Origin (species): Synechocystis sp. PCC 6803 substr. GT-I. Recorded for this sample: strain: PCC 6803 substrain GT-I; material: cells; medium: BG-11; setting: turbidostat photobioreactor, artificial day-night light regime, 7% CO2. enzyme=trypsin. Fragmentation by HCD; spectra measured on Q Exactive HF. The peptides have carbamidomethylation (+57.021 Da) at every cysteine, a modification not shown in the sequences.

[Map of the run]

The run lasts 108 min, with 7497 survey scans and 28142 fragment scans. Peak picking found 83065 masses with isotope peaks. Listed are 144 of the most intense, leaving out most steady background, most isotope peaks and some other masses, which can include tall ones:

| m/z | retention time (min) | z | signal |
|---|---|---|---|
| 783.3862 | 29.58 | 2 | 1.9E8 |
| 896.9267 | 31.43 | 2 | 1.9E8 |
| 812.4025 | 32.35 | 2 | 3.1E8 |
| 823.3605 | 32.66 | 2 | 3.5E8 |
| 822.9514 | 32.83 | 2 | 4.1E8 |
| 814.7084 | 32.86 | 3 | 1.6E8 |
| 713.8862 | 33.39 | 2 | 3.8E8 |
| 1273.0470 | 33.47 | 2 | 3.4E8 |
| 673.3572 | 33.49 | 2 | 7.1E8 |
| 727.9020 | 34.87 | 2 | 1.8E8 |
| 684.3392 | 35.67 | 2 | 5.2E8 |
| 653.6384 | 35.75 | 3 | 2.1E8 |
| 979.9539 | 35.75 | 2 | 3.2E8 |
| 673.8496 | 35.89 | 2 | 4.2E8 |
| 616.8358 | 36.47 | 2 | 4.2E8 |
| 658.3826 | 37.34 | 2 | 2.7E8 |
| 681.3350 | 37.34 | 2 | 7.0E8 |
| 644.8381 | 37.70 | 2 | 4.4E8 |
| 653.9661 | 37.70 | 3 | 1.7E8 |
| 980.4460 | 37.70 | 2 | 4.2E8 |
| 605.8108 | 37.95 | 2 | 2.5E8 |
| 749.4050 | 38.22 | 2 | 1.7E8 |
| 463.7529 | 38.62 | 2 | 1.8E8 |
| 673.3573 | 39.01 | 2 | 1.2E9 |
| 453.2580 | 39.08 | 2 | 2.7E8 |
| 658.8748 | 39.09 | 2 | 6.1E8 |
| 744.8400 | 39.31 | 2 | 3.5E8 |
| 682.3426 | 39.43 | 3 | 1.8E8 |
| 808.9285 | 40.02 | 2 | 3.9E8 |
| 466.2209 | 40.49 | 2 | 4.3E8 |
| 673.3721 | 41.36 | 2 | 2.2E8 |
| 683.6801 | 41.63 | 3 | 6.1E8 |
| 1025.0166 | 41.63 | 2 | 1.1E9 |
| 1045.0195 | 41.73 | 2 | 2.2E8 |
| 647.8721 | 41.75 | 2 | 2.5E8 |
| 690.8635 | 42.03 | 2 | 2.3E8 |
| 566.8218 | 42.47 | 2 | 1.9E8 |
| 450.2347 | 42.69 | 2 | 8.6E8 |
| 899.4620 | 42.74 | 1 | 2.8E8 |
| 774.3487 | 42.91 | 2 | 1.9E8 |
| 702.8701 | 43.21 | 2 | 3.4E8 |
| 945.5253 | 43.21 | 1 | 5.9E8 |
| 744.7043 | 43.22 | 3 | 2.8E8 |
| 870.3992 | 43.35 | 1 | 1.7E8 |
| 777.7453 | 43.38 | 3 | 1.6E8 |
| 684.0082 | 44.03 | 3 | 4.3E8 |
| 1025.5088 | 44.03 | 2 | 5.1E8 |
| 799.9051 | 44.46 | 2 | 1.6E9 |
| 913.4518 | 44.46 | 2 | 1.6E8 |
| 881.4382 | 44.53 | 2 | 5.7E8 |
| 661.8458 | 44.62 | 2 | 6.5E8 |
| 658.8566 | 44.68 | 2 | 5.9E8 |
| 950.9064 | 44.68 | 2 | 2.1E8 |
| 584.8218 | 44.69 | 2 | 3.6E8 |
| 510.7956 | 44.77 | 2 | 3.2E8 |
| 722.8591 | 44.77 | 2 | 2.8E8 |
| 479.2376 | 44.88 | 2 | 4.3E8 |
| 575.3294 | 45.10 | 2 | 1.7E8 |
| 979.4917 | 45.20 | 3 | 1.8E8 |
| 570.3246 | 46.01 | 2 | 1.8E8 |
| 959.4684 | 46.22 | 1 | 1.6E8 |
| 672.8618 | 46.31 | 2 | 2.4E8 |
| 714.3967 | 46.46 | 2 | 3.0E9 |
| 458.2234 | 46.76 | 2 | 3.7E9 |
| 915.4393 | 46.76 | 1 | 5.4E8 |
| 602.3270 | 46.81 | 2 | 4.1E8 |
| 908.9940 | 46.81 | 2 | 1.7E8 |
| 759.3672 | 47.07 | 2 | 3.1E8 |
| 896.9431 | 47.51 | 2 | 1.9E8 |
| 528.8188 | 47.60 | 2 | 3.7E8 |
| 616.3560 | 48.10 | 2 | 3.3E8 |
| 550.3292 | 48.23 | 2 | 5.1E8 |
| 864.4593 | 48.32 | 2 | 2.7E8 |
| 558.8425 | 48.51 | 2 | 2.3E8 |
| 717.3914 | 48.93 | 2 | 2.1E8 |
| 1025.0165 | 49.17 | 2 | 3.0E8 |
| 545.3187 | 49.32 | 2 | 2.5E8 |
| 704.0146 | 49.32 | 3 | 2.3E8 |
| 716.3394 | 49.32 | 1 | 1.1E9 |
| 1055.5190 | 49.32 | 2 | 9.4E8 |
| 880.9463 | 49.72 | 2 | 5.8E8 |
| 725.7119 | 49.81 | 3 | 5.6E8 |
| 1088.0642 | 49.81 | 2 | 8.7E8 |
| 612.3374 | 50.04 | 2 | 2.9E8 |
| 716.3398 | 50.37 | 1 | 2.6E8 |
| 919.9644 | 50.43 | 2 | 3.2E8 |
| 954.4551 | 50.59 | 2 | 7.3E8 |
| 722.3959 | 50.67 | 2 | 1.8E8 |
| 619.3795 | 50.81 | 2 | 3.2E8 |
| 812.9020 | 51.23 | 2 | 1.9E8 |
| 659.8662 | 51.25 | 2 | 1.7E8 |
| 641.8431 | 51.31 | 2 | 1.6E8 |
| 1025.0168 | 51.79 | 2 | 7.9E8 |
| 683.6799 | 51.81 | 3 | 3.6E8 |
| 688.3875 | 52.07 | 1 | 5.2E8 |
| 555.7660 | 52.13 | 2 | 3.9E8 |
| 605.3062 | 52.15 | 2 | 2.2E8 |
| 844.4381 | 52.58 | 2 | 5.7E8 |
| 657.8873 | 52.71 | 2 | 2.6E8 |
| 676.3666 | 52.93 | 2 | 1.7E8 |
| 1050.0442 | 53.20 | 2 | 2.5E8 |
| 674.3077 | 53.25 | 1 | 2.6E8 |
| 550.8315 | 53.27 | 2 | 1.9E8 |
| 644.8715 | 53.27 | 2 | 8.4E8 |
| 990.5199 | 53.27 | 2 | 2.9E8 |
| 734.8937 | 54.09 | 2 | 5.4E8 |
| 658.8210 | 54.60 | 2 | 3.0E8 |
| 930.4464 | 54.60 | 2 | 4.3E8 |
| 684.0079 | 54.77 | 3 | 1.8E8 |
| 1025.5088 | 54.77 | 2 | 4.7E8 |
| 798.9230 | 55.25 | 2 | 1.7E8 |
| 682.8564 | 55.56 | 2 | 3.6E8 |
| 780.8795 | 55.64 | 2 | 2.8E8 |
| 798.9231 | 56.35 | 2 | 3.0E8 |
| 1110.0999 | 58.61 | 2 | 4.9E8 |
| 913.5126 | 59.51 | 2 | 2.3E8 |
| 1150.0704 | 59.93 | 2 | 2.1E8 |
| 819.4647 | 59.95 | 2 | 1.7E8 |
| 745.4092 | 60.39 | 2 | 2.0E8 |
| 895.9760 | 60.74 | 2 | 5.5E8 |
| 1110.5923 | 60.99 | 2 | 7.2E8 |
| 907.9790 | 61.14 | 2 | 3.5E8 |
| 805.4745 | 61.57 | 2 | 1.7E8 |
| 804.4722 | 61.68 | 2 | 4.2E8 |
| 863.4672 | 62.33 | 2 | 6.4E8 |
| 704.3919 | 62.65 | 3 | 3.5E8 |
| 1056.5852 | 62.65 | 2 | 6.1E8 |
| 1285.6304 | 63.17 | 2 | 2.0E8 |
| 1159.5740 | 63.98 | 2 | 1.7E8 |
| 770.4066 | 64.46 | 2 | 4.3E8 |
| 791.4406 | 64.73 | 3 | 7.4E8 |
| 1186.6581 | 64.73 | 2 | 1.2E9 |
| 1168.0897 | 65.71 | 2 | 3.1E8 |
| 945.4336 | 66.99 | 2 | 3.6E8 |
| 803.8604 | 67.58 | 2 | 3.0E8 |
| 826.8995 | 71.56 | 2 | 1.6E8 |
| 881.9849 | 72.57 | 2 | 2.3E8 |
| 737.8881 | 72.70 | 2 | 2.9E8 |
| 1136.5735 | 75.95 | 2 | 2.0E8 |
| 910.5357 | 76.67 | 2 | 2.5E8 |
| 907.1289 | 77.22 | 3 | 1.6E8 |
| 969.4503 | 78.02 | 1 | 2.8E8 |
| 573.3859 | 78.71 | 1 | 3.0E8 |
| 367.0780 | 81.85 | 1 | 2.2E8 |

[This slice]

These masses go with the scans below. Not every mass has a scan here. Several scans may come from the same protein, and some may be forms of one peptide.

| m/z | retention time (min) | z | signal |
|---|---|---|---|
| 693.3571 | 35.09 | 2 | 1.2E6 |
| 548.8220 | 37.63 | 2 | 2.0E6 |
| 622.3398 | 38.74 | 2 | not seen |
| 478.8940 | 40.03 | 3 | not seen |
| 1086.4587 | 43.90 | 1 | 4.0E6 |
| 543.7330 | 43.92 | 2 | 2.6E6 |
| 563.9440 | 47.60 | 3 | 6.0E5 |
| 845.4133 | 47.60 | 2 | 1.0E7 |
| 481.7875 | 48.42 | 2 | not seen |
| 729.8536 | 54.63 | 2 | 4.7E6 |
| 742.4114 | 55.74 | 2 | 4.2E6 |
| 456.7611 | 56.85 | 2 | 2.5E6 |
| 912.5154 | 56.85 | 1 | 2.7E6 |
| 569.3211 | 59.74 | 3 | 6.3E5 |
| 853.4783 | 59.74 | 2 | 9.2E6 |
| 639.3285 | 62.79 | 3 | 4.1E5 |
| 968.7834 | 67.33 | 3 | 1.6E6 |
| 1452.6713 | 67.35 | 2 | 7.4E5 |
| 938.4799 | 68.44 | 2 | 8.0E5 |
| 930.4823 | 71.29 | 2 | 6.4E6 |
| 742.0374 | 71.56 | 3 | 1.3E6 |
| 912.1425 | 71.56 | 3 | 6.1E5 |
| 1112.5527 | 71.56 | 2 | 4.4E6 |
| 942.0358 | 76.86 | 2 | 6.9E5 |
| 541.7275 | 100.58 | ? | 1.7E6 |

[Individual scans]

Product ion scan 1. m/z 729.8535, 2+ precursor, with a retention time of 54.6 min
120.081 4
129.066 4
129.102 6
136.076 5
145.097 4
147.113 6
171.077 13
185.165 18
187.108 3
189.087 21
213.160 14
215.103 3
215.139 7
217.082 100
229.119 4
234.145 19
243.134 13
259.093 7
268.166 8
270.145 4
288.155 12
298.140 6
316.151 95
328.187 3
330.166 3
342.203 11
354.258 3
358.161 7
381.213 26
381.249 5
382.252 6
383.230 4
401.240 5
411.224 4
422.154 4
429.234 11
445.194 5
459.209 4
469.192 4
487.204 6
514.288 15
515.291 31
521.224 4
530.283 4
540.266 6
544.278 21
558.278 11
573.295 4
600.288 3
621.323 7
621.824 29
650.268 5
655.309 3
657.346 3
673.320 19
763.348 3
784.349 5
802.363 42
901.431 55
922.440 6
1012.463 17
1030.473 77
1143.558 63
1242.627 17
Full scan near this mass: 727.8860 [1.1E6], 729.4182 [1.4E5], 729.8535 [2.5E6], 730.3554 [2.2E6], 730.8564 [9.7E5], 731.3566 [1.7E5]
Ion assignments: 147.113 = y1+ +K, 234.145 = y2+ +S, 381.213 = y3+ +F, 544.278 = y4+ +Y, 673.320 = y5+ +E, 802.363 = y6+ +E, 901.431 = y7+ +V, 1030.473 = y8+ +E, 1143.558 = y9+ +L, 1242.627 = y10+ +V, 217.082 = b2+ +TD, 316.151 = b3+ +V, 429.234 = b4+ +L, 558.278 = b5+ +E, 657.346 = b6+ +V, 129.102 = y1-H2O+, 655.309 = y5-H2O+, 784.349 = y6-H2O+, 1012.463 = y8-H2O+, 298.140 = b3-H2O+, 411.224 = b4-H2O+, 540.266 = b5-H2O+, 189.087 = a2+, 288.155 = a3+, 401.240 = a4+, 530.283 = a5+, 185.165 = VL-CO internal, 187.108 = DV-CO internal, 213.160 = VL internal, 215.103 = DV internal, 215.139 = LE-CO internal, 229.119 = EV internal, 243.134 = LE internal, 259.093 = EE internal, 328.187 = DVL internal, 342.203 = VLE internal, 358.161 = EVE internal, 422.154 = EEY internal, 487.204 = EVEE internal, 521.224 = VEEY internal, 120.081 = Imm-F, 136.076 = Imm-Y
Ranking:
1) TDVLEVEEYFSK - 0.99
Protein: Adenylosuccinate lyase (purB, P74384)

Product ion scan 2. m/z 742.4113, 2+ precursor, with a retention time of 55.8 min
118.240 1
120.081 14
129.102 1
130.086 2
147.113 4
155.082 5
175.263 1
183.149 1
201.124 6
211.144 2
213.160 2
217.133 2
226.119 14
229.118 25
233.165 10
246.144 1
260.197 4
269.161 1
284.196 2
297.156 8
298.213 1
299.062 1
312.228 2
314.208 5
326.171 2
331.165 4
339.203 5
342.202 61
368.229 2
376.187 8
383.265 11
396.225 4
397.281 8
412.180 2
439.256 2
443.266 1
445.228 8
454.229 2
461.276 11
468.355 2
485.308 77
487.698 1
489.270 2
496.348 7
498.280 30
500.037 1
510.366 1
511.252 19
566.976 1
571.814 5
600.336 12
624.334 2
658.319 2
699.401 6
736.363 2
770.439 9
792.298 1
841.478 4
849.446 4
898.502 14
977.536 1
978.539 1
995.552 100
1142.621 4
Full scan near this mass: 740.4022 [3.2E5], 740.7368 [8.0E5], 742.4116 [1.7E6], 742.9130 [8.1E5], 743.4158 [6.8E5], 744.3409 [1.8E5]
Ion assignments: 147.113 = y1+ +K, 260.197 = y2+ +L, 485.308 = y4+ +PQ, 600.336 = y5+ +D, 699.401 = y6+ +V, 770.439 = y7+ +A, 841.478 = y8+ +A, 898.502 = y9+ +G, 995.552 = y10+ +P, 498.280 = y10++, 1142.621 = y11+ +F, 571.814 = y11++, 229.118 = b2+ +LD, 342.202 = b3+ +L, 489.270 = b4+ +F, 129.102 = y1-H2O+, 130.086 = y1-NH3+, 977.536 = y10-H2O+, 201.124 = a2+, 314.208 = a3+, 461.276 = a4+, 155.082 = PG internal, 226.119 = PQ internal, 297.156 = PGAA internal, 339.203 = PQL internal, 376.187 = DLF internal, 396.225 = PGAAV internal, 454.229 = DPQL internal, 511.252 = PGAAVD internal, 120.081 = Imm-F
Ranking:
1) LDLFPGAAVDPQLK - 0.99
Protein: Methylenetetrahydrofolate reductase (slr2141, P73677)

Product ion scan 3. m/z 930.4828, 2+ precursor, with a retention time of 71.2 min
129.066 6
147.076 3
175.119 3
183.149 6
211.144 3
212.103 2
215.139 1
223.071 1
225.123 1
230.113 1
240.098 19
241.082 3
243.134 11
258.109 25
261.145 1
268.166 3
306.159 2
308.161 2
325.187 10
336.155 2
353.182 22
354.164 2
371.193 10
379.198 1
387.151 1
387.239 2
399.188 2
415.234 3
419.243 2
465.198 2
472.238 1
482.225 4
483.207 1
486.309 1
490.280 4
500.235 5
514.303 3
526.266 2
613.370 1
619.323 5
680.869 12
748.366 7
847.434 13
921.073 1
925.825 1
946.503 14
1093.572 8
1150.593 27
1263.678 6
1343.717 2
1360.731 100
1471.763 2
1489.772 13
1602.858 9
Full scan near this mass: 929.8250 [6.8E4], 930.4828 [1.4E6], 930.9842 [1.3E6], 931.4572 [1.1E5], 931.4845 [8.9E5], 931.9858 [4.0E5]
Ion assignments: 175.119 = y1+ +R, 306.159 = y2+ +M, 419.243 = y3+ +L, 490.280 = y4+ +A, 619.323 = y5+ +E, 748.366 = y6+ +E, 847.434 = y7+ +V, 946.503 = y8+ +V, 1093.572 = y9+ +F, 1150.593 = y10+ +G, 1263.678 = y11+ +L, 1360.731 = y12+ +P, 680.869 = y12++, 1489.772 = y13+ +E, 1602.858 = y14+ +L, 258.109 = b2+ +EQ, 371.193 = b3+ +L, 500.235 = b4+ +E, 1471.763 = y13-H2O+, 240.098 = b2-H2O+, 241.082 = b2-NH3+, 353.182 = b3-H2O+, 354.164 = b3-NH3+, 482.225 = b4-H2O+, 483.207 = b4-NH3+, 230.113 = a2+, 472.238 = a4+, 183.149 = PL-CO internal, 211.144 = PL internal, 215.139 = LE-CO internal, 225.123 = LE-H2O internal, 243.134 = LE internal, 268.166 = PLG internal, 415.234 = PLGF internal, 514.303 = PLGFV internal, 613.370 = PLGFVV internal
Ranking:
1) EQLEPLGFVVEEALMR - 0.99
Protein: Slr1768 protein (slr1768, P73049)

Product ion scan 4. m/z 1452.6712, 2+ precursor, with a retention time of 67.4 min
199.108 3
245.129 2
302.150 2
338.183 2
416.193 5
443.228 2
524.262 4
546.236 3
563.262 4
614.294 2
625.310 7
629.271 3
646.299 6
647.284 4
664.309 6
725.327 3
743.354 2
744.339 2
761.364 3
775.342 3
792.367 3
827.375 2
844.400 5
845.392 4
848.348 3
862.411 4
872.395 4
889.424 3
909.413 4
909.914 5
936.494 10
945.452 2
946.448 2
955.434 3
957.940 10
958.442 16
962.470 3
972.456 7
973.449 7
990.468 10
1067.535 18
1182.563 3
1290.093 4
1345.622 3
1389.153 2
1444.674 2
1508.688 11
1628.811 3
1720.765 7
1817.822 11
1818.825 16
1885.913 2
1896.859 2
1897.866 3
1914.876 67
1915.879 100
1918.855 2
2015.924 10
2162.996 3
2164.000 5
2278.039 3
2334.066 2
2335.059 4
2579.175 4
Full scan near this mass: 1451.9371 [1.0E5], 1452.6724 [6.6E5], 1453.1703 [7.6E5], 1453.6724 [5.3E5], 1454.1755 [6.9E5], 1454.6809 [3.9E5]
Ion assignments: 338.183 = y2+ +YR, 524.262 = y3+ +W, 625.310 = y4+ +T, 936.494 = y7+ +PTI, 1067.535 = y8+ +M, 1182.563 = y9+ +D, 1345.622 = y10+ +Y, 1508.688 = y11+ +Y, 1720.765 = y13+ +PD, 1817.822 = y14+ +P, 909.413 = y14++, 1914.876 = y15+ +P, 957.940 = y15++, 2015.924 = y16+ +T, 2162.996 = y17+ +F, 2334.066 = y19+ +GN, 889.424 = b9+, 990.468 = b10+ +T, 1896.859 = y15-H2O+, 725.327 = b8-NH3+, 872.395 = b9-NH3+, 972.456 = b10-H2O+, 973.449 = b10-NH3+, 962.470 = a10+, 199.108 = PT internal, 245.129 = PF internal, 302.150 = PFG internal, 416.193 = PFGN internal, 443.228 = PTPF internal, 563.262 = PFGNF internal, 614.294 = PTPFGN internal, 664.309 = PFGNFT internal, 909.914 = y14++ M+1, 958.442 = y15++ M+1, 1818.825 = y14+ M+1, 1897.866 = y15-H2O+ M+1, 1915.879 = y15+ M+1, 2164.000 = y17+ M+1, 2335.059 = y19+ M+1
Ranking:
1) GAPTPFGNFTPPPDYYDMPTITWYR - 0.99
Protein: Sll1306 protein (sll1306, P73597)

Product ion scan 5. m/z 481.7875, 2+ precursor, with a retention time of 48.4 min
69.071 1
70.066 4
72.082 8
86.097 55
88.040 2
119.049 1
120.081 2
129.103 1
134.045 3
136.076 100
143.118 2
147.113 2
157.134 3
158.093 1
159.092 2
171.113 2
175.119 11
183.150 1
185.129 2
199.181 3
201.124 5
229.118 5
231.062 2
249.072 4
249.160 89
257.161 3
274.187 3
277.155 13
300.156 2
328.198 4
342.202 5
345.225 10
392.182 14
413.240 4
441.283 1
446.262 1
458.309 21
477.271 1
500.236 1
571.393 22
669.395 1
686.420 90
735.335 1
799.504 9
Ion assignments: 175.119 = y1+ +R, 274.187 = y2+ +V, 345.225 = y3+ +A, 458.309 = y4+ +L, 571.393 = y5+ +I, 686.420 = y6+ +D, 799.504 = y7+ +I, 277.155 = b2+ +YI, 392.182 = b3+ +D, 158.093 = y1-NH3+, 257.161 = y2-NH3+, 328.198 = y3-NH3+, 441.283 = y4-NH3+, 669.395 = y6-NH3+, 249.160 = a2+, 143.118 = AV-CO internal, 157.134 = LA-CO internal, 171.113 = AV internal, 185.129 = LA internal, 201.124 = ID-CO internal, 229.118 = ID internal, 342.202 = IDI internal, 413.240 = DILA internal, 72.082 = Imm-V, 86.097 = Imm-L/I, 88.040 = Imm-D, 136.076 = Imm-Y
Ranking:
1) YIDILAVR - 0.99
Protein: Ornithine carbamoyltransferase (argF, Q55497)

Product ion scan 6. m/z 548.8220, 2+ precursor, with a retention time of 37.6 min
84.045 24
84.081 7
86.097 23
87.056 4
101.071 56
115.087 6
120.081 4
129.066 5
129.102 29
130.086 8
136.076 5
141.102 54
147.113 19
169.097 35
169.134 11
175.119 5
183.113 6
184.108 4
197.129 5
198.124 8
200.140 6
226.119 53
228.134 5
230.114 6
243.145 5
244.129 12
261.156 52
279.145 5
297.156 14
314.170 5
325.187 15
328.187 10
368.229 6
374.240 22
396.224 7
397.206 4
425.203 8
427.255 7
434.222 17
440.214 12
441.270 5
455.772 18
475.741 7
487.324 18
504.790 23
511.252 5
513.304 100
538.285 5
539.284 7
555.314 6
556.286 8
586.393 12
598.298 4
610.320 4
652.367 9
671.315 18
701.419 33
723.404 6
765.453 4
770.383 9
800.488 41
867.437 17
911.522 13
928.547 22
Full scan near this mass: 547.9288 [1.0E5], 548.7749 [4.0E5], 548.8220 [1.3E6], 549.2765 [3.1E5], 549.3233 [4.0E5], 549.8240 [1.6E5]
Ion assignments: 147.113 = y1+ +K, 261.156 = y2+ +N, 374.240 = y3+ +I, 487.324 = y4+ +L, 586.393 = y5+ +V, 701.419 = y6+ +D, 800.488 = y7+ +V, 928.547 = y8+ +Q, 513.304 = y9++ +P, 169.097 = b2+ +AP, 297.156 = b3+ +Q, 396.224 = b4+ +V, 511.252 = b5+ +D, 610.320 = b6+ +V, 723.404 = b7+ +L, 129.102 = y1-H2O+, 130.086 = y1-NH3+, 243.145 = y2-H2O+, 244.129 = y2-NH3+, 911.522 = y8-NH3+, 455.772 = y8-H2O++, 504.790 = y9-NH3++, 279.145 = b3-H2O+, 141.102 = a2+, 368.229 = a4+, 198.124 = PQ-CO internal, 200.140 = QV-CO internal, 226.119 = PQ internal, 228.134 = QV internal, 314.170 = VDV internal, 325.187 = PQV internal, 328.187 = DVL internal, 427.255 = VDVL internal, 440.214 = PQVD internal, 441.270 = DVLI internal, 539.284 = PQVDV internal, 652.367 = PQVDVL internal, 84.045 = Imm-Q-NH3, 84.081 = Imm-K-NH3, 86.097 = Imm-L/I, 87.056 = Imm-N, 101.071 = Imm-Q
Ranking:
1) APQVDVLINK - 0.99
Protein: 6-phosphogluconolactonase (pgl, P74618)
Probably mixed in: GATPVDFAYR, charge 2, m/z 548.78; its peaks: 129.066 = b2+, 175.119 = y1+, 230.114 = b3+, 556.286 = y4+, 671.315 = y5+, 770.383 = y6+, 867.437 = y7+

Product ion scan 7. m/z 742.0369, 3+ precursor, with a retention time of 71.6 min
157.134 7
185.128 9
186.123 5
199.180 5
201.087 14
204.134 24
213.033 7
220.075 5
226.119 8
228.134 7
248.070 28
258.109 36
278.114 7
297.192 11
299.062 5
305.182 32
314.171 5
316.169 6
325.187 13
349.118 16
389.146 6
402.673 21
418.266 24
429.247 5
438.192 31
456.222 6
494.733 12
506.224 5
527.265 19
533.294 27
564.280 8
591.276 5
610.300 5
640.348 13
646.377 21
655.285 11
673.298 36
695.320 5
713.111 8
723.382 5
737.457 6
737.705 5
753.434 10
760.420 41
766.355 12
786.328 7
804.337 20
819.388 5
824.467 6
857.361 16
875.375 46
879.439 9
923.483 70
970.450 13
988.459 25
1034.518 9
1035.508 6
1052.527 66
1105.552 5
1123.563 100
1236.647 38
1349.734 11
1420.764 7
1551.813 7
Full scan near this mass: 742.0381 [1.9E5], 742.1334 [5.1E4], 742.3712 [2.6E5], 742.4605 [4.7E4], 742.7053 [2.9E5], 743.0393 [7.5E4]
Ion assignments: 204.134 = y2+ +GK, 305.182 = y3+ +T, 418.266 = y4+ +L, 533.294 = y5+ +D, 646.377 = y6+ +L, 760.420 = y7+ +N, 923.483 = y8+ +Y, 1052.527 = y9+ +E, 1123.563 = y10+ +A, 1236.647 = y11+ +L, 1349.734 = y12+ +L, 1420.764 = y13+ +A, 1551.813 = y14+ +M, 248.070 = b2+ +SC, 349.118 = b3+ +T, 673.298 = b7+, 804.337 = b8+ +M, 875.375 = b9+ +A, 988.459 = b10+ +L, 186.123 = y2-H2O+, 1034.518 = y9-H2O+, 1035.508 = y9-NH3+, 1105.552 = y10-H2O+, 655.285 = b7-H2O+, 786.328 = b8-H2O+, 857.361 = b9-H2O+, 970.450 = b10-H2O+, 220.075 = a2+, 157.134 = AL-CO internal, 185.128 = AL internal, 201.087 = AE internal, 226.119 = PAG internal, 228.134 = NL internal, 278.114 = YN internal, 314.171 = LAE internal, 316.169 = MAL internal, 325.187 = PAGV internal, 506.224 = YNLD internal, 527.265 = PAGVMA internal
Ranking:
1) SCTPAGVMALLAEYNLDLTGK - 0.99
Protein: Bifunctional protein FolD (folD, Q55626)

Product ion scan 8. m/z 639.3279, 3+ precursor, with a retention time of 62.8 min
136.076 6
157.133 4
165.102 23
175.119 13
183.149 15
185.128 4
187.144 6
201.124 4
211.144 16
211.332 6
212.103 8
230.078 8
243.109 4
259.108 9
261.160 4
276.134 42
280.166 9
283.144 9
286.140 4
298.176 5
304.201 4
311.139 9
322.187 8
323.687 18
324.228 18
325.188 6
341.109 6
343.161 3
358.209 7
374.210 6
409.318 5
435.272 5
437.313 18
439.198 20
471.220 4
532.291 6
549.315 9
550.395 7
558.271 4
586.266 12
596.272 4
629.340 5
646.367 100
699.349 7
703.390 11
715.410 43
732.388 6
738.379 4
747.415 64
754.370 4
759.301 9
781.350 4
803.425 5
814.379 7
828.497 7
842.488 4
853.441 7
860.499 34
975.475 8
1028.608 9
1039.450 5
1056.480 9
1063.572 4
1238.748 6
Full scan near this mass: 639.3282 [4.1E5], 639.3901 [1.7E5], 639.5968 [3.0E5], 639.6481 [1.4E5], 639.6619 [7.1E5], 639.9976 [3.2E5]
Ion assignments: 175.119 = y1+ +R, 322.187 = y2+ +F, 435.272 = y3+ +I, 549.315 = y4+ +N, 646.367 = y5+ +P, 323.687 = y5++, 747.415 = y6+ +T, 374.210 = y6++, 860.499 = y7+ +L, 276.134 = b2+ +FQ, 439.198 = b3+ +Y, 586.266 = b4+ +F, 699.349 = b5+ +L, 814.379 = b6+ +D, 1056.480 = b8+ +NQ, 532.291 = y4-NH3+, 629.340 = y5-NH3+, 842.488 = y7-H2O+, 259.108 = b2-NH3+, 1039.450 = b8-NH3+, 558.271 = a4+, 212.103 = PN internal, 230.078 = DN internal, 243.109 = NQ internal, 261.160 = FL internal, 283.144 = YF-CO internal, 311.139 = YF internal, 325.188 = PNI internal, 343.161 = LDN internal, 471.220 = LDNQ internal, 136.076 = Imm-Y
Ranking:
1) FQYFLDNQLTPNIFR - 0.99
Protein: 47 kD protein (slr0609, P74756)

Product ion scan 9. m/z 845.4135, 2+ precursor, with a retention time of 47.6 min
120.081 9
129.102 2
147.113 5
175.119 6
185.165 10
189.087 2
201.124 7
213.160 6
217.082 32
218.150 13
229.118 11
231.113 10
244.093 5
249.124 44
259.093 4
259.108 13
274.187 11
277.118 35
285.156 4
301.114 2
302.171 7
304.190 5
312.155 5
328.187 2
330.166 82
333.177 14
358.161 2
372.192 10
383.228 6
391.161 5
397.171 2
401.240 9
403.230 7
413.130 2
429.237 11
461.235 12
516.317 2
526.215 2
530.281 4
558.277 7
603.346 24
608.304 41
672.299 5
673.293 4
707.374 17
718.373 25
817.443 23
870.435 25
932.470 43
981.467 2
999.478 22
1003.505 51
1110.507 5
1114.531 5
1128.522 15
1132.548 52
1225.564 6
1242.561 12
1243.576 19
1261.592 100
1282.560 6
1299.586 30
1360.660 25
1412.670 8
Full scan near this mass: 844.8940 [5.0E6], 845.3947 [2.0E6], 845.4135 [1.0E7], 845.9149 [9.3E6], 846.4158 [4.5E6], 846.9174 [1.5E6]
Ion assignments: 175.119 = y1+ +R, 274.187 = y2+ +V, 403.230 = y3+ +E, 516.317 = y4+ +L, 603.346 = y5+ +S, 718.373 = y6+ +D, 817.443 = y7+ +V, 932.470 = y8+ +D, 1003.505 = y9+ +A, 1132.548 = y10+ +E, 1261.592 = y11+ +E, 1360.660 = y12+ +V, 217.082 = b2+ +TD, 330.166 = b3+ +L, 429.237 = b4+ +V, 558.277 = b5+ +E, 1114.531 = y10-H2O+, 1243.576 = y11-H2O+, 312.155 = b3-H2O+, 189.087 = a2+, 302.171 = a3+, 401.240 = a4+, 530.281 = a5+, 185.165 = LV-CO internal, 201.124 = SL internal, 213.160 = LV internal, 229.118 = DL internal, 259.093 = EE internal, 328.187 = DLV internal, 358.161 = VEE internal
Ranking:
1) TDLVEEADVDSLEVR - 0.99
Protein: 47 kD protein (slr0609, P74756)
Probably mixed in: EFLGNEEYVFQDAK, charge 2, m/z 844.89; its peaks: 147.113 = y1+, 218.150 = y2+, 277.118 = b2+, 333.177 = y3+, 461.235 = y4+, 608.304 = y5+, 707.374 = y6+, 870.435 = y7+, 999.478 = y8+, 1128.522 = y9+, 1242.561 = y10+, 1299.586 = y11+, 1412.670 = y12+

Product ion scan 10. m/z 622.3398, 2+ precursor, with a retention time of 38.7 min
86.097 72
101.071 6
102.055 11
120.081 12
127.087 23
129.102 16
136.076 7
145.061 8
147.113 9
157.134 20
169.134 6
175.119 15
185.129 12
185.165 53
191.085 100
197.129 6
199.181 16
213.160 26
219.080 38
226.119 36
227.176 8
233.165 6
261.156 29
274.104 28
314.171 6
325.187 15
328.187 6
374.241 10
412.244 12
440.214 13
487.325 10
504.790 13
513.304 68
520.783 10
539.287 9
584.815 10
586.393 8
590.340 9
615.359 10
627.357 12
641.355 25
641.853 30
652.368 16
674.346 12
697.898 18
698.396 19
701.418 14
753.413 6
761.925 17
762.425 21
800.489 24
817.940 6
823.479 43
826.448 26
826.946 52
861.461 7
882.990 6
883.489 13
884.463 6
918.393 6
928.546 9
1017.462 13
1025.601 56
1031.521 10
Compared with scan 6, this peptide measures about 147.04 Da heavier. Recurring here: scan 6's y2+, y3+, y4+, y5+, y6+, y7+, y8+ and y9++.
Ion assignments: 147.113 = y1+ +K, 261.156 = y2+ +N, 374.241 = y3+ +I, 487.325 = y4+ +L, 586.393 = y5+ +V, 701.418 = y6+ +D, 800.489 = y7+ +V, 928.546 = y8+ +Q, 1025.601 = y9+ +P, 513.304 = y9++, 219.080 = b2+ +M[+15.9949]A, 129.102 = y1-H2O+, 504.790 = y9-NH3++, 191.085 = a2+, 590.340 = prec-CH4SO++, 314.171 = VDV internal, 325.187 = PQV internal, 328.187 = DVL internal, 440.214 = PQVD internal, 539.287 = PQVDV internal, 652.368 = PQVDVL internal, 86.097 = Imm-L/I, 101.071 = Imm-Q
Ranking:
1) M[+15.9949]APQVDVLINK - 0.99
Protein: 6-phosphogluconolactonase (pgl, P74618)

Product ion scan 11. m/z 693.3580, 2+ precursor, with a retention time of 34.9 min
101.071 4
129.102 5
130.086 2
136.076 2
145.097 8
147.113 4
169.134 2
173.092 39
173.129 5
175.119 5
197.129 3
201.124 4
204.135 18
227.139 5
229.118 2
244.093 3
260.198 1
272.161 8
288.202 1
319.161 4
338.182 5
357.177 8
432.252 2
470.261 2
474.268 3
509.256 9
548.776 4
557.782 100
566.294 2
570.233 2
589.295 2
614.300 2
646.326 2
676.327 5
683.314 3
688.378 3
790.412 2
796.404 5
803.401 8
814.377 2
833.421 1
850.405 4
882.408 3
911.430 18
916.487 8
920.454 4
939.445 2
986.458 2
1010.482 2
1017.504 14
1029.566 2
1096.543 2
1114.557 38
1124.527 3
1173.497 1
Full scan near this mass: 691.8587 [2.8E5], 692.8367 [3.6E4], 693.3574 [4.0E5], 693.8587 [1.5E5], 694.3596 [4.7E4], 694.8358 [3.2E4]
Ion assignments: 147.113 = y1+ +K, 204.135 = y2+ +G, 319.161 = y3+ +D, 833.421 = y7+, 920.454 = y8+ +S, 1017.504 = y9+ +P, 509.256 = y9++, 1114.557 = y10+ +P, 557.782 = y10++, 173.092 = b2+ +TA, 272.161 = b3+ +V, 129.102 = y1-H2O+, 130.086 = y1-NH3+, 1096.543 = y10-H2O+, 548.776 = y10-H2O++, 145.097 = a2+, 169.134 = VP-CO internal, 197.129 = VP internal, 201.124 = LD-CO internal, 229.118 = LD internal, 470.261 = QILD internal, 570.233 = PPSCQ internal, 683.314 = PPSCQI internal, 101.071 = Imm-Q
Ranking:
1) TAVPPSCQILDGK - 0.99
Protein: Bifunctional protein FolD (folD, Q55626)

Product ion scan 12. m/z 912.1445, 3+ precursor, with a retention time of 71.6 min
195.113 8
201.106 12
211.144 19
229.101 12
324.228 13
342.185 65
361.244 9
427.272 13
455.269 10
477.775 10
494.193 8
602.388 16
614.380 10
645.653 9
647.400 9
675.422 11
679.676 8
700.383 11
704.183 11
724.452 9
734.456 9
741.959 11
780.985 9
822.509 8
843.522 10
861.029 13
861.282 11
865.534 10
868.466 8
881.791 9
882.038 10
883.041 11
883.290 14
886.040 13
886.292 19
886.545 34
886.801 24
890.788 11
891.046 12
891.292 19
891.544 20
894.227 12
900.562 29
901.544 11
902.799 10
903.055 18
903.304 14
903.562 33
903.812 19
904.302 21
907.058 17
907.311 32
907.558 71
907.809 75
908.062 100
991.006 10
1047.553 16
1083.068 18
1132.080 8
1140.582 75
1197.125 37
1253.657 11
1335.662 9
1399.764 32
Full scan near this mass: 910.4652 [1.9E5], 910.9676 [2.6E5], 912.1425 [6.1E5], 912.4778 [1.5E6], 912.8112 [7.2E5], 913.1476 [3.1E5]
Ion assignments: 361.244 = y3+ +TIK, 602.388 = y5+ +LQ, 901.544 = y8+ +LAD, 1399.764 = y12+, 700.383 = y12++, 991.006 = y17++, 1047.553 = y18++ +L, 1083.068 = y19++ +A, 1140.582 = y20++ +N[+0.9840], 1197.125 = y21++ +I, 1253.657 = y22++ +I, 868.466 = y23+++ +P, 229.101 = b2+ +MP, 342.185 = b3+ +I, 455.269 = b4+ +I, 1335.662 = b12+, 201.106 = a2+, 427.272 = a4+, 324.228 = PII internal
Ranking:
1) MPIIN[+0.9840]ALSDLEHPCQILADLQTIK - 0.90
Protein: Ornithine carbamoyltransferase (argF, Q55497)

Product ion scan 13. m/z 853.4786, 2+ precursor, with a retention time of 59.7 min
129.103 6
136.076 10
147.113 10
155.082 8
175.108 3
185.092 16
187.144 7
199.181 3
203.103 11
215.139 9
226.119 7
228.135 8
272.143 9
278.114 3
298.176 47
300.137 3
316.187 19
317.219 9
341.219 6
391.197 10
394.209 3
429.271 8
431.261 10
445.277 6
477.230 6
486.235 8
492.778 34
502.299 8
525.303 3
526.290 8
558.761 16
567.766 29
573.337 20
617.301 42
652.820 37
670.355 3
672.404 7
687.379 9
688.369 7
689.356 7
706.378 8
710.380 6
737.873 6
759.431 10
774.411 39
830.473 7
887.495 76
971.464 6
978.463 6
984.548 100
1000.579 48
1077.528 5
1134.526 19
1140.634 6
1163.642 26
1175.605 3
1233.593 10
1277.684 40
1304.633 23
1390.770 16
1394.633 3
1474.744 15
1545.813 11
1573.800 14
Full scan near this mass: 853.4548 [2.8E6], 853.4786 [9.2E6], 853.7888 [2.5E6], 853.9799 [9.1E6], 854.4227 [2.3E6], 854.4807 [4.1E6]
Ion assignments: 147.113 = y1+ +K, 317.219 = y3+ +GL, 445.277 = y4+ +Q, 573.337 = y5+ +Q, 687.379 = y6+ +N, 774.411 = y7+ +S, 887.495 = y8+ +L, 1000.579 = y9+ +I, 1163.642 = y10+ +Y, 1277.684 = y11+ +N, 1390.770 = y12+ +L, 203.103 = b2+ +TT, 316.187 = b3+ +L, 429.271 = b4+ +L, 706.378 = b6+ +NY, 129.103 = y1-H2O+, 670.355 = y6-NH3+, 185.092 = b2-H2O+, 298.176 = b3-H2O+, 525.303 = b5-H2O+, 526.290 = b5-NH3+, 688.369 = b6-H2O+, 689.356 = b6-NH3+, 175.108 = a2+, 187.144 = TL-CO internal, 215.139 = TL internal, 228.135 = LN internal, 278.114 = NY internal, 341.219 = LLN internal, 391.197 = LNY internal, 136.076 = Imm-Y
Ranking:
1) TTLLNYILSNQQGLK - 0.99
Protein: 47 kD protein (slr0609, P74756)

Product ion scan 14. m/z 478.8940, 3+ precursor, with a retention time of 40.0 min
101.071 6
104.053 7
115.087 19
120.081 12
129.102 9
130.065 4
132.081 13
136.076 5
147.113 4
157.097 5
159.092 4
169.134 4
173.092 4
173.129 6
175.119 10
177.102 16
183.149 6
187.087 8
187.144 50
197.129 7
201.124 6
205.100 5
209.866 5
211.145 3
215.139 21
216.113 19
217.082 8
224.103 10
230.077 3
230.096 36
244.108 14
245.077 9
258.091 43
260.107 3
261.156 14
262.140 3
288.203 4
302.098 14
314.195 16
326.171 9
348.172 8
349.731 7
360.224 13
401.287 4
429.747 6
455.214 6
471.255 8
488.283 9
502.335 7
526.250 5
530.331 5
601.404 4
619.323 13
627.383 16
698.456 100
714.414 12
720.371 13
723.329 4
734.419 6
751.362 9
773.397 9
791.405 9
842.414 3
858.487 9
Ion assignments: 147.113 = y1+ +K, 261.156 = y3+ +GG, 360.224 = y4+ +V, 488.283 = y5+ +Q, 619.323 = y6+ +M, 720.371 = y7+ +T, 791.405 = y8+ +A, 244.108 = b2+ +GW, 129.102 = y1-H2O+, 471.255 = y5-NH3+, 773.397 = y8-H2O+, 216.113 = a2+, 101.071 = Imm-Q, 104.053 = Imm-M, 159.092 = Imm-W
Ranking:
1) GWDEGVATMQVGGK - 0.99
Protein: Peptidyl-prolyl cis-trans isomerase (ytfC, P73037)
Probably mixed in: ELSPELLR, charge 2, m/z 478.77; its peaks: 175.119 = y1+, 288.203 = y2+, 401.287 = y3+, 530.331 = y4+, 627.383 = y5+, 714.414 = y6+

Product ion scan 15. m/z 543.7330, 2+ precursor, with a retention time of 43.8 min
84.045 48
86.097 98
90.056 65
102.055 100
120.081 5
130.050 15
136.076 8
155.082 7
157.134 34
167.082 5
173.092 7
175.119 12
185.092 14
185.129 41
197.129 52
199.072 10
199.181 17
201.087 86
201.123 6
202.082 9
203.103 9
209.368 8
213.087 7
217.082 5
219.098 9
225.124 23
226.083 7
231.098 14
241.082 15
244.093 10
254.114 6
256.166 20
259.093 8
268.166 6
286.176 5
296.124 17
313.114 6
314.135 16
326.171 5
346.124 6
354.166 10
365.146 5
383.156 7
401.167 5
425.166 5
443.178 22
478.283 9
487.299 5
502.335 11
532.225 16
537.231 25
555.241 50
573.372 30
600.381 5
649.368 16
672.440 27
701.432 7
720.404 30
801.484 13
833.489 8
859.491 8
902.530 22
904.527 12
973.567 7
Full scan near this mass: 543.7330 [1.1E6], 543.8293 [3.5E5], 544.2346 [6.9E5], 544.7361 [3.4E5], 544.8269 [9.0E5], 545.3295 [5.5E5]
Ion assignments: 90.056 = y1+ +A, 219.098 = y2+ +E, 532.225 = y5+ +PSE, 225.124 = b2+ +[-17.0265]-QL, 354.166 = b3+ +E, 555.241 = b5+ +NS, 201.087 = y2-H2O+, 537.231 = b5-H2O+, 84.045 = a1+, 197.129 = a2+, 326.171 = a3+, 167.082 = SP-H2O internal, 185.092 = SP internal, 199.072 = SE-H2O internal, 202.082 = NS internal, 217.082 = SE internal, 226.083 = EN-H2O internal, 231.098 = EE-CO internal, 241.082 = EE-H2O internal, 244.093 = EN internal, 259.093 = EE internal, 296.124 = PSE-H2O internal, 314.135 = PSE internal, 346.124 = SEE internal, 401.167 = SPSE internal, 443.178 = PSEE internal, 86.097 = Imm-L/I, 102.055 = Imm-E
Ranking:
1) [-17.0265]-QLENSPSEEA - 0.99
Protein: Large ribosomal subunit protein uL29 (rpmC, P73312)

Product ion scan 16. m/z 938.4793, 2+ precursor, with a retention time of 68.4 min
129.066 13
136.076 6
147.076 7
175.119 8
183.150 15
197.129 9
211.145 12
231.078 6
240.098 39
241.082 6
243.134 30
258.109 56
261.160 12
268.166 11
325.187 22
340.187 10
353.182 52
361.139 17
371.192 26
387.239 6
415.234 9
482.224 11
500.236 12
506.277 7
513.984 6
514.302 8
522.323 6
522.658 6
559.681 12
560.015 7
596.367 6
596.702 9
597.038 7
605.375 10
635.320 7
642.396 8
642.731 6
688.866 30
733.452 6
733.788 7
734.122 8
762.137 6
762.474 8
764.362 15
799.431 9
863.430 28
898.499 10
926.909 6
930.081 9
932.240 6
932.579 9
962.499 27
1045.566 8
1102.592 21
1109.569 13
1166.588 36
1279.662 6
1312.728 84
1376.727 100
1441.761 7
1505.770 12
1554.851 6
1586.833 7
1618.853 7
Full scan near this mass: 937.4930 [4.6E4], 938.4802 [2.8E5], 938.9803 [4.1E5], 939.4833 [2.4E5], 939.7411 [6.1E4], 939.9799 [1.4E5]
Relative to scan 3, the neutral mass is about 15.99 Da heavier. The peaks in common include scan 3's b2+, b3+, b4+ and y1+. Moved by the same mass: scan 3's y4+ to 506.277, y5+ to 635.320, y6+ to 764.362, y7+ to 863.430, y8+ to 962.499.
Ion assignments: 175.119 = y1+ +R, 506.277 = y4+ +ALM[+15.9949], 635.320 = y5+ +E, 764.362 = y6+ +E, 863.430 = y7+ +V, 962.499 = y8+ +V, 1109.569 = y9+ +F, 1166.588 = y10+ +G, 1279.662 = y11+ +L, 1376.727 = y12+ +P, 688.866 = y12++, 1505.770 = y13+ +E, 1618.853 = y14+ +L, 258.109 = b2+ +EQ, 371.192 = b3+ +L, 500.236 = b4+ +E, 799.431 = y7-CH4SO+, 898.499 = y8-CH4SO+, 1045.566 = y9-CH4SO+, 1102.592 = y10-CH4SO+, 1312.728 = y12-CH4SO+, 1441.761 = y13-CH4SO+, 1554.851 = y14-CH4SO+, 240.098 = b2-H2O+, 241.082 = b2-NH3+, 353.182 = b3-H2O+, 482.224 = b4-H2O+, 183.150 = PL-CO internal, 211.145 = PL internal, 243.134 = LE internal, 268.166 = PLG internal, 340.187 = LEP internal, 415.234 = PLGF internal, 514.302 = PLGFV internal
Ranking:
1) EQLEPLGFVVEEALM[+15.9949]R - 0.99
Protein: Slr1768 protein (slr1768, P73049)

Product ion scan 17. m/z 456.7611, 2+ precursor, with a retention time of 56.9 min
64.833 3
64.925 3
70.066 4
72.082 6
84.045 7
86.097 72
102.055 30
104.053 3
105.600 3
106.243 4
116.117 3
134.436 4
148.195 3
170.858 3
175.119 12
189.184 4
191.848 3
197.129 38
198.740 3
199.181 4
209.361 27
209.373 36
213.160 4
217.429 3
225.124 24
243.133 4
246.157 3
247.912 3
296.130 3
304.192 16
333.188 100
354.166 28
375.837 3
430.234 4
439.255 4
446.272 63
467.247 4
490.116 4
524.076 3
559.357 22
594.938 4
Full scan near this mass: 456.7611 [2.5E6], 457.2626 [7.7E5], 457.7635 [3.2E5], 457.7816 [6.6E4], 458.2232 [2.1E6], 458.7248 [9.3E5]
Ion assignments: 175.119 = y1+ +R, 246.157 = y2+ +A, 333.188 = y3+ +S, 446.272 = y4+ +I, 559.357 = y5+ +L, 225.124 = b2+ +[-17.0265]-QL, 354.166 = b3+ +E, 467.247 = b4+ +L, 84.045 = a1+, 197.129 = a2+, 439.255 = a4+, 243.133 = LE internal, 86.097 = Imm-L/I, 102.055 = Imm-E
Ranking:
1) [-17.0265]-QLELISAR - 0.99
Protein: Slr1768 protein (slr1768, P73049)

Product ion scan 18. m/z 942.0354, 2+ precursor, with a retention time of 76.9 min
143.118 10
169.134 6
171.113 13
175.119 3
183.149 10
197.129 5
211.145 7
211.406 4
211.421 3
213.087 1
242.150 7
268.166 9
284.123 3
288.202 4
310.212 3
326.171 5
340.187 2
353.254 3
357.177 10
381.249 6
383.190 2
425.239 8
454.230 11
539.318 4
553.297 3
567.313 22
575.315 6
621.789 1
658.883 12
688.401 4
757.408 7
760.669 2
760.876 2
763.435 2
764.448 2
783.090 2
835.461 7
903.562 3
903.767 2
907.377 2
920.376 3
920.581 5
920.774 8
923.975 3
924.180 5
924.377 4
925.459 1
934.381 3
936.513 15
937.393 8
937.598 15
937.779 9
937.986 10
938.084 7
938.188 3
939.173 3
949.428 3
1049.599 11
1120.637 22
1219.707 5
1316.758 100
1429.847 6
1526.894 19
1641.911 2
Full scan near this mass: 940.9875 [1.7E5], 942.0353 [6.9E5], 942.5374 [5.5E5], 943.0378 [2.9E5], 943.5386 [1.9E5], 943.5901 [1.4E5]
Ion assignments: 175.119 = y1+ +R, 288.202 = y2+ +L, 575.315 = y5+ +GTE, 688.401 = y6+ +L, 835.461 = y7+ +F, 936.513 = y8+ +T, 1049.599 = y9+ +L, 1120.637 = y10+ +A, 1219.707 = y11+ +V, 1316.758 = y12+ +P, 658.883 = y12++, 1429.847 = y13+ +L, 1526.894 = y14+ +P, 1641.911 = y15+ +D, 171.113 = b2+ +GL, 242.150 = b3+ +A, 357.177 = b4+ +D, 454.230 = b5+ +P, 567.313 = b6+ +L, 763.435 = b8+ +PV, 143.118 = a2+, 539.318 = a6+, 169.134 = PV-CO internal, 183.149 = PL-CO internal, 197.129 = PV internal, 211.145 = PL internal, 213.087 = DP internal, 268.166 = PVA internal, 284.123 = ADP internal, 310.212 = LPV internal, 326.171 = DPL internal, 381.249 = LPVA internal
Ranking:
1) GLADPLPVALTFLGTELR - 0.99
Protein: 47 kD protein (slr0609, P74756)

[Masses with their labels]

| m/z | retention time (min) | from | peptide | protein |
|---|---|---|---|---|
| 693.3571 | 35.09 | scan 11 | TAVPPSCQILDGK | folD |
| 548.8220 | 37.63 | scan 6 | APQVDVLINK | pgl |
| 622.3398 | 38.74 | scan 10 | M[+15.9949]APQVDVLINK | pgl |
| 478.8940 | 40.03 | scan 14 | GWDEGVATMQVGGK | ytfC |
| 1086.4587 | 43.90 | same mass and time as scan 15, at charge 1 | [-17.0265]-QLENSPSEEA | rpmC |
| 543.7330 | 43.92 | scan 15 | [-17.0265]-QLENSPSEEA | rpmC |
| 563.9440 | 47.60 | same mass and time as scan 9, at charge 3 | TDLVEEADVDSLEVR | 47 kD protein (P74756) |
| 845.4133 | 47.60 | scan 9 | TDLVEEADVDSLEVR | 47 kD protein (P74756) |
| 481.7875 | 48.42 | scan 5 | YIDILAVR | argF |
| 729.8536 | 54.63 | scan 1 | TDVLEVEEYFSK | purB |
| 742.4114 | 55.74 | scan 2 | LDLFPGAAVDPQLK | Methylenetetrahydrofolate reductase (P73677) |
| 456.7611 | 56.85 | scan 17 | [-17.0265]-QLELISAR | Slr1768 protein (P73049) |
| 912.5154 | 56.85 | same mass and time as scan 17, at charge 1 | [-17.0265]-QLELISAR | Slr1768 protein (P73049) |
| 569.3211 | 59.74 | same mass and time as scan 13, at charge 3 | TTLLNYILSNQQGLK | 47 kD protein (P74756) |
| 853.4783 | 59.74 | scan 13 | TTLLNYILSNQQGLK | 47 kD protein (P74756) |
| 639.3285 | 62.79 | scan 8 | FQYFLDNQLTPNIFR | 47 kD protein (P74756) |
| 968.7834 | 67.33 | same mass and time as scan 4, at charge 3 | GAPTPFGNFTPPPDYYDMPTITWYR | Sll1306 protein (P73597) |
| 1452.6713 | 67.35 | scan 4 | GAPTPFGNFTPPPDYYDMPTITWYR | Sll1306 protein (P73597) |
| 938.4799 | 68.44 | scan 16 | EQLEPLGFVVEEALM[+15.9949]R | Slr1768 protein (P73049) |
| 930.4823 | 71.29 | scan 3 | EQLEPLGFVVEEALMR | Slr1768 protein (P73049) |
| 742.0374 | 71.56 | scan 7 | SCTPAGVMALLAEYNLDLTGK | folD |
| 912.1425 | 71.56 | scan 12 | MPIIN[+0.9840]ALSDLEHPCQILADLQTIK | argF |
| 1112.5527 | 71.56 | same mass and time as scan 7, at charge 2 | SCTPAGVMALLAEYNLDLTGK | folD |
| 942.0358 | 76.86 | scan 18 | GLADPLPVALTFLGTELR | 47 kD protein (P74756) |
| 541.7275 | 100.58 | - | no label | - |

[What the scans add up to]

- Scans 3, 16 and 17: 2 peptides of Slr1768 protein (slr1768, P73049). These scans cover residues 185-200 and 226-233 of its 298 residues.
- Scans 5 and 12: 2 peptides of Ornithine carbamoyltransferase (argF, Q55497). These scans cover residues 97-104 and 120-143 of its 308 residues.
- Scans 6 and 10: 2 peptides of 6-phosphogluconolactonase (pgl, P74618). These scans cover residues 1-11 of its 240 residues.
- Scans 7 and 11: 2 peptides of Bifunctional protein FolD (folD, Q55626). These scans cover residues 2-14 and 145-165 of its 294 residues.
- Scans 8, 9, 13 and 18: 4 peptides of 47 kD protein (slr0609, P74756). These scans cover residues 35-49, 113-130, 172-186 and 297-311 of its 383 residues.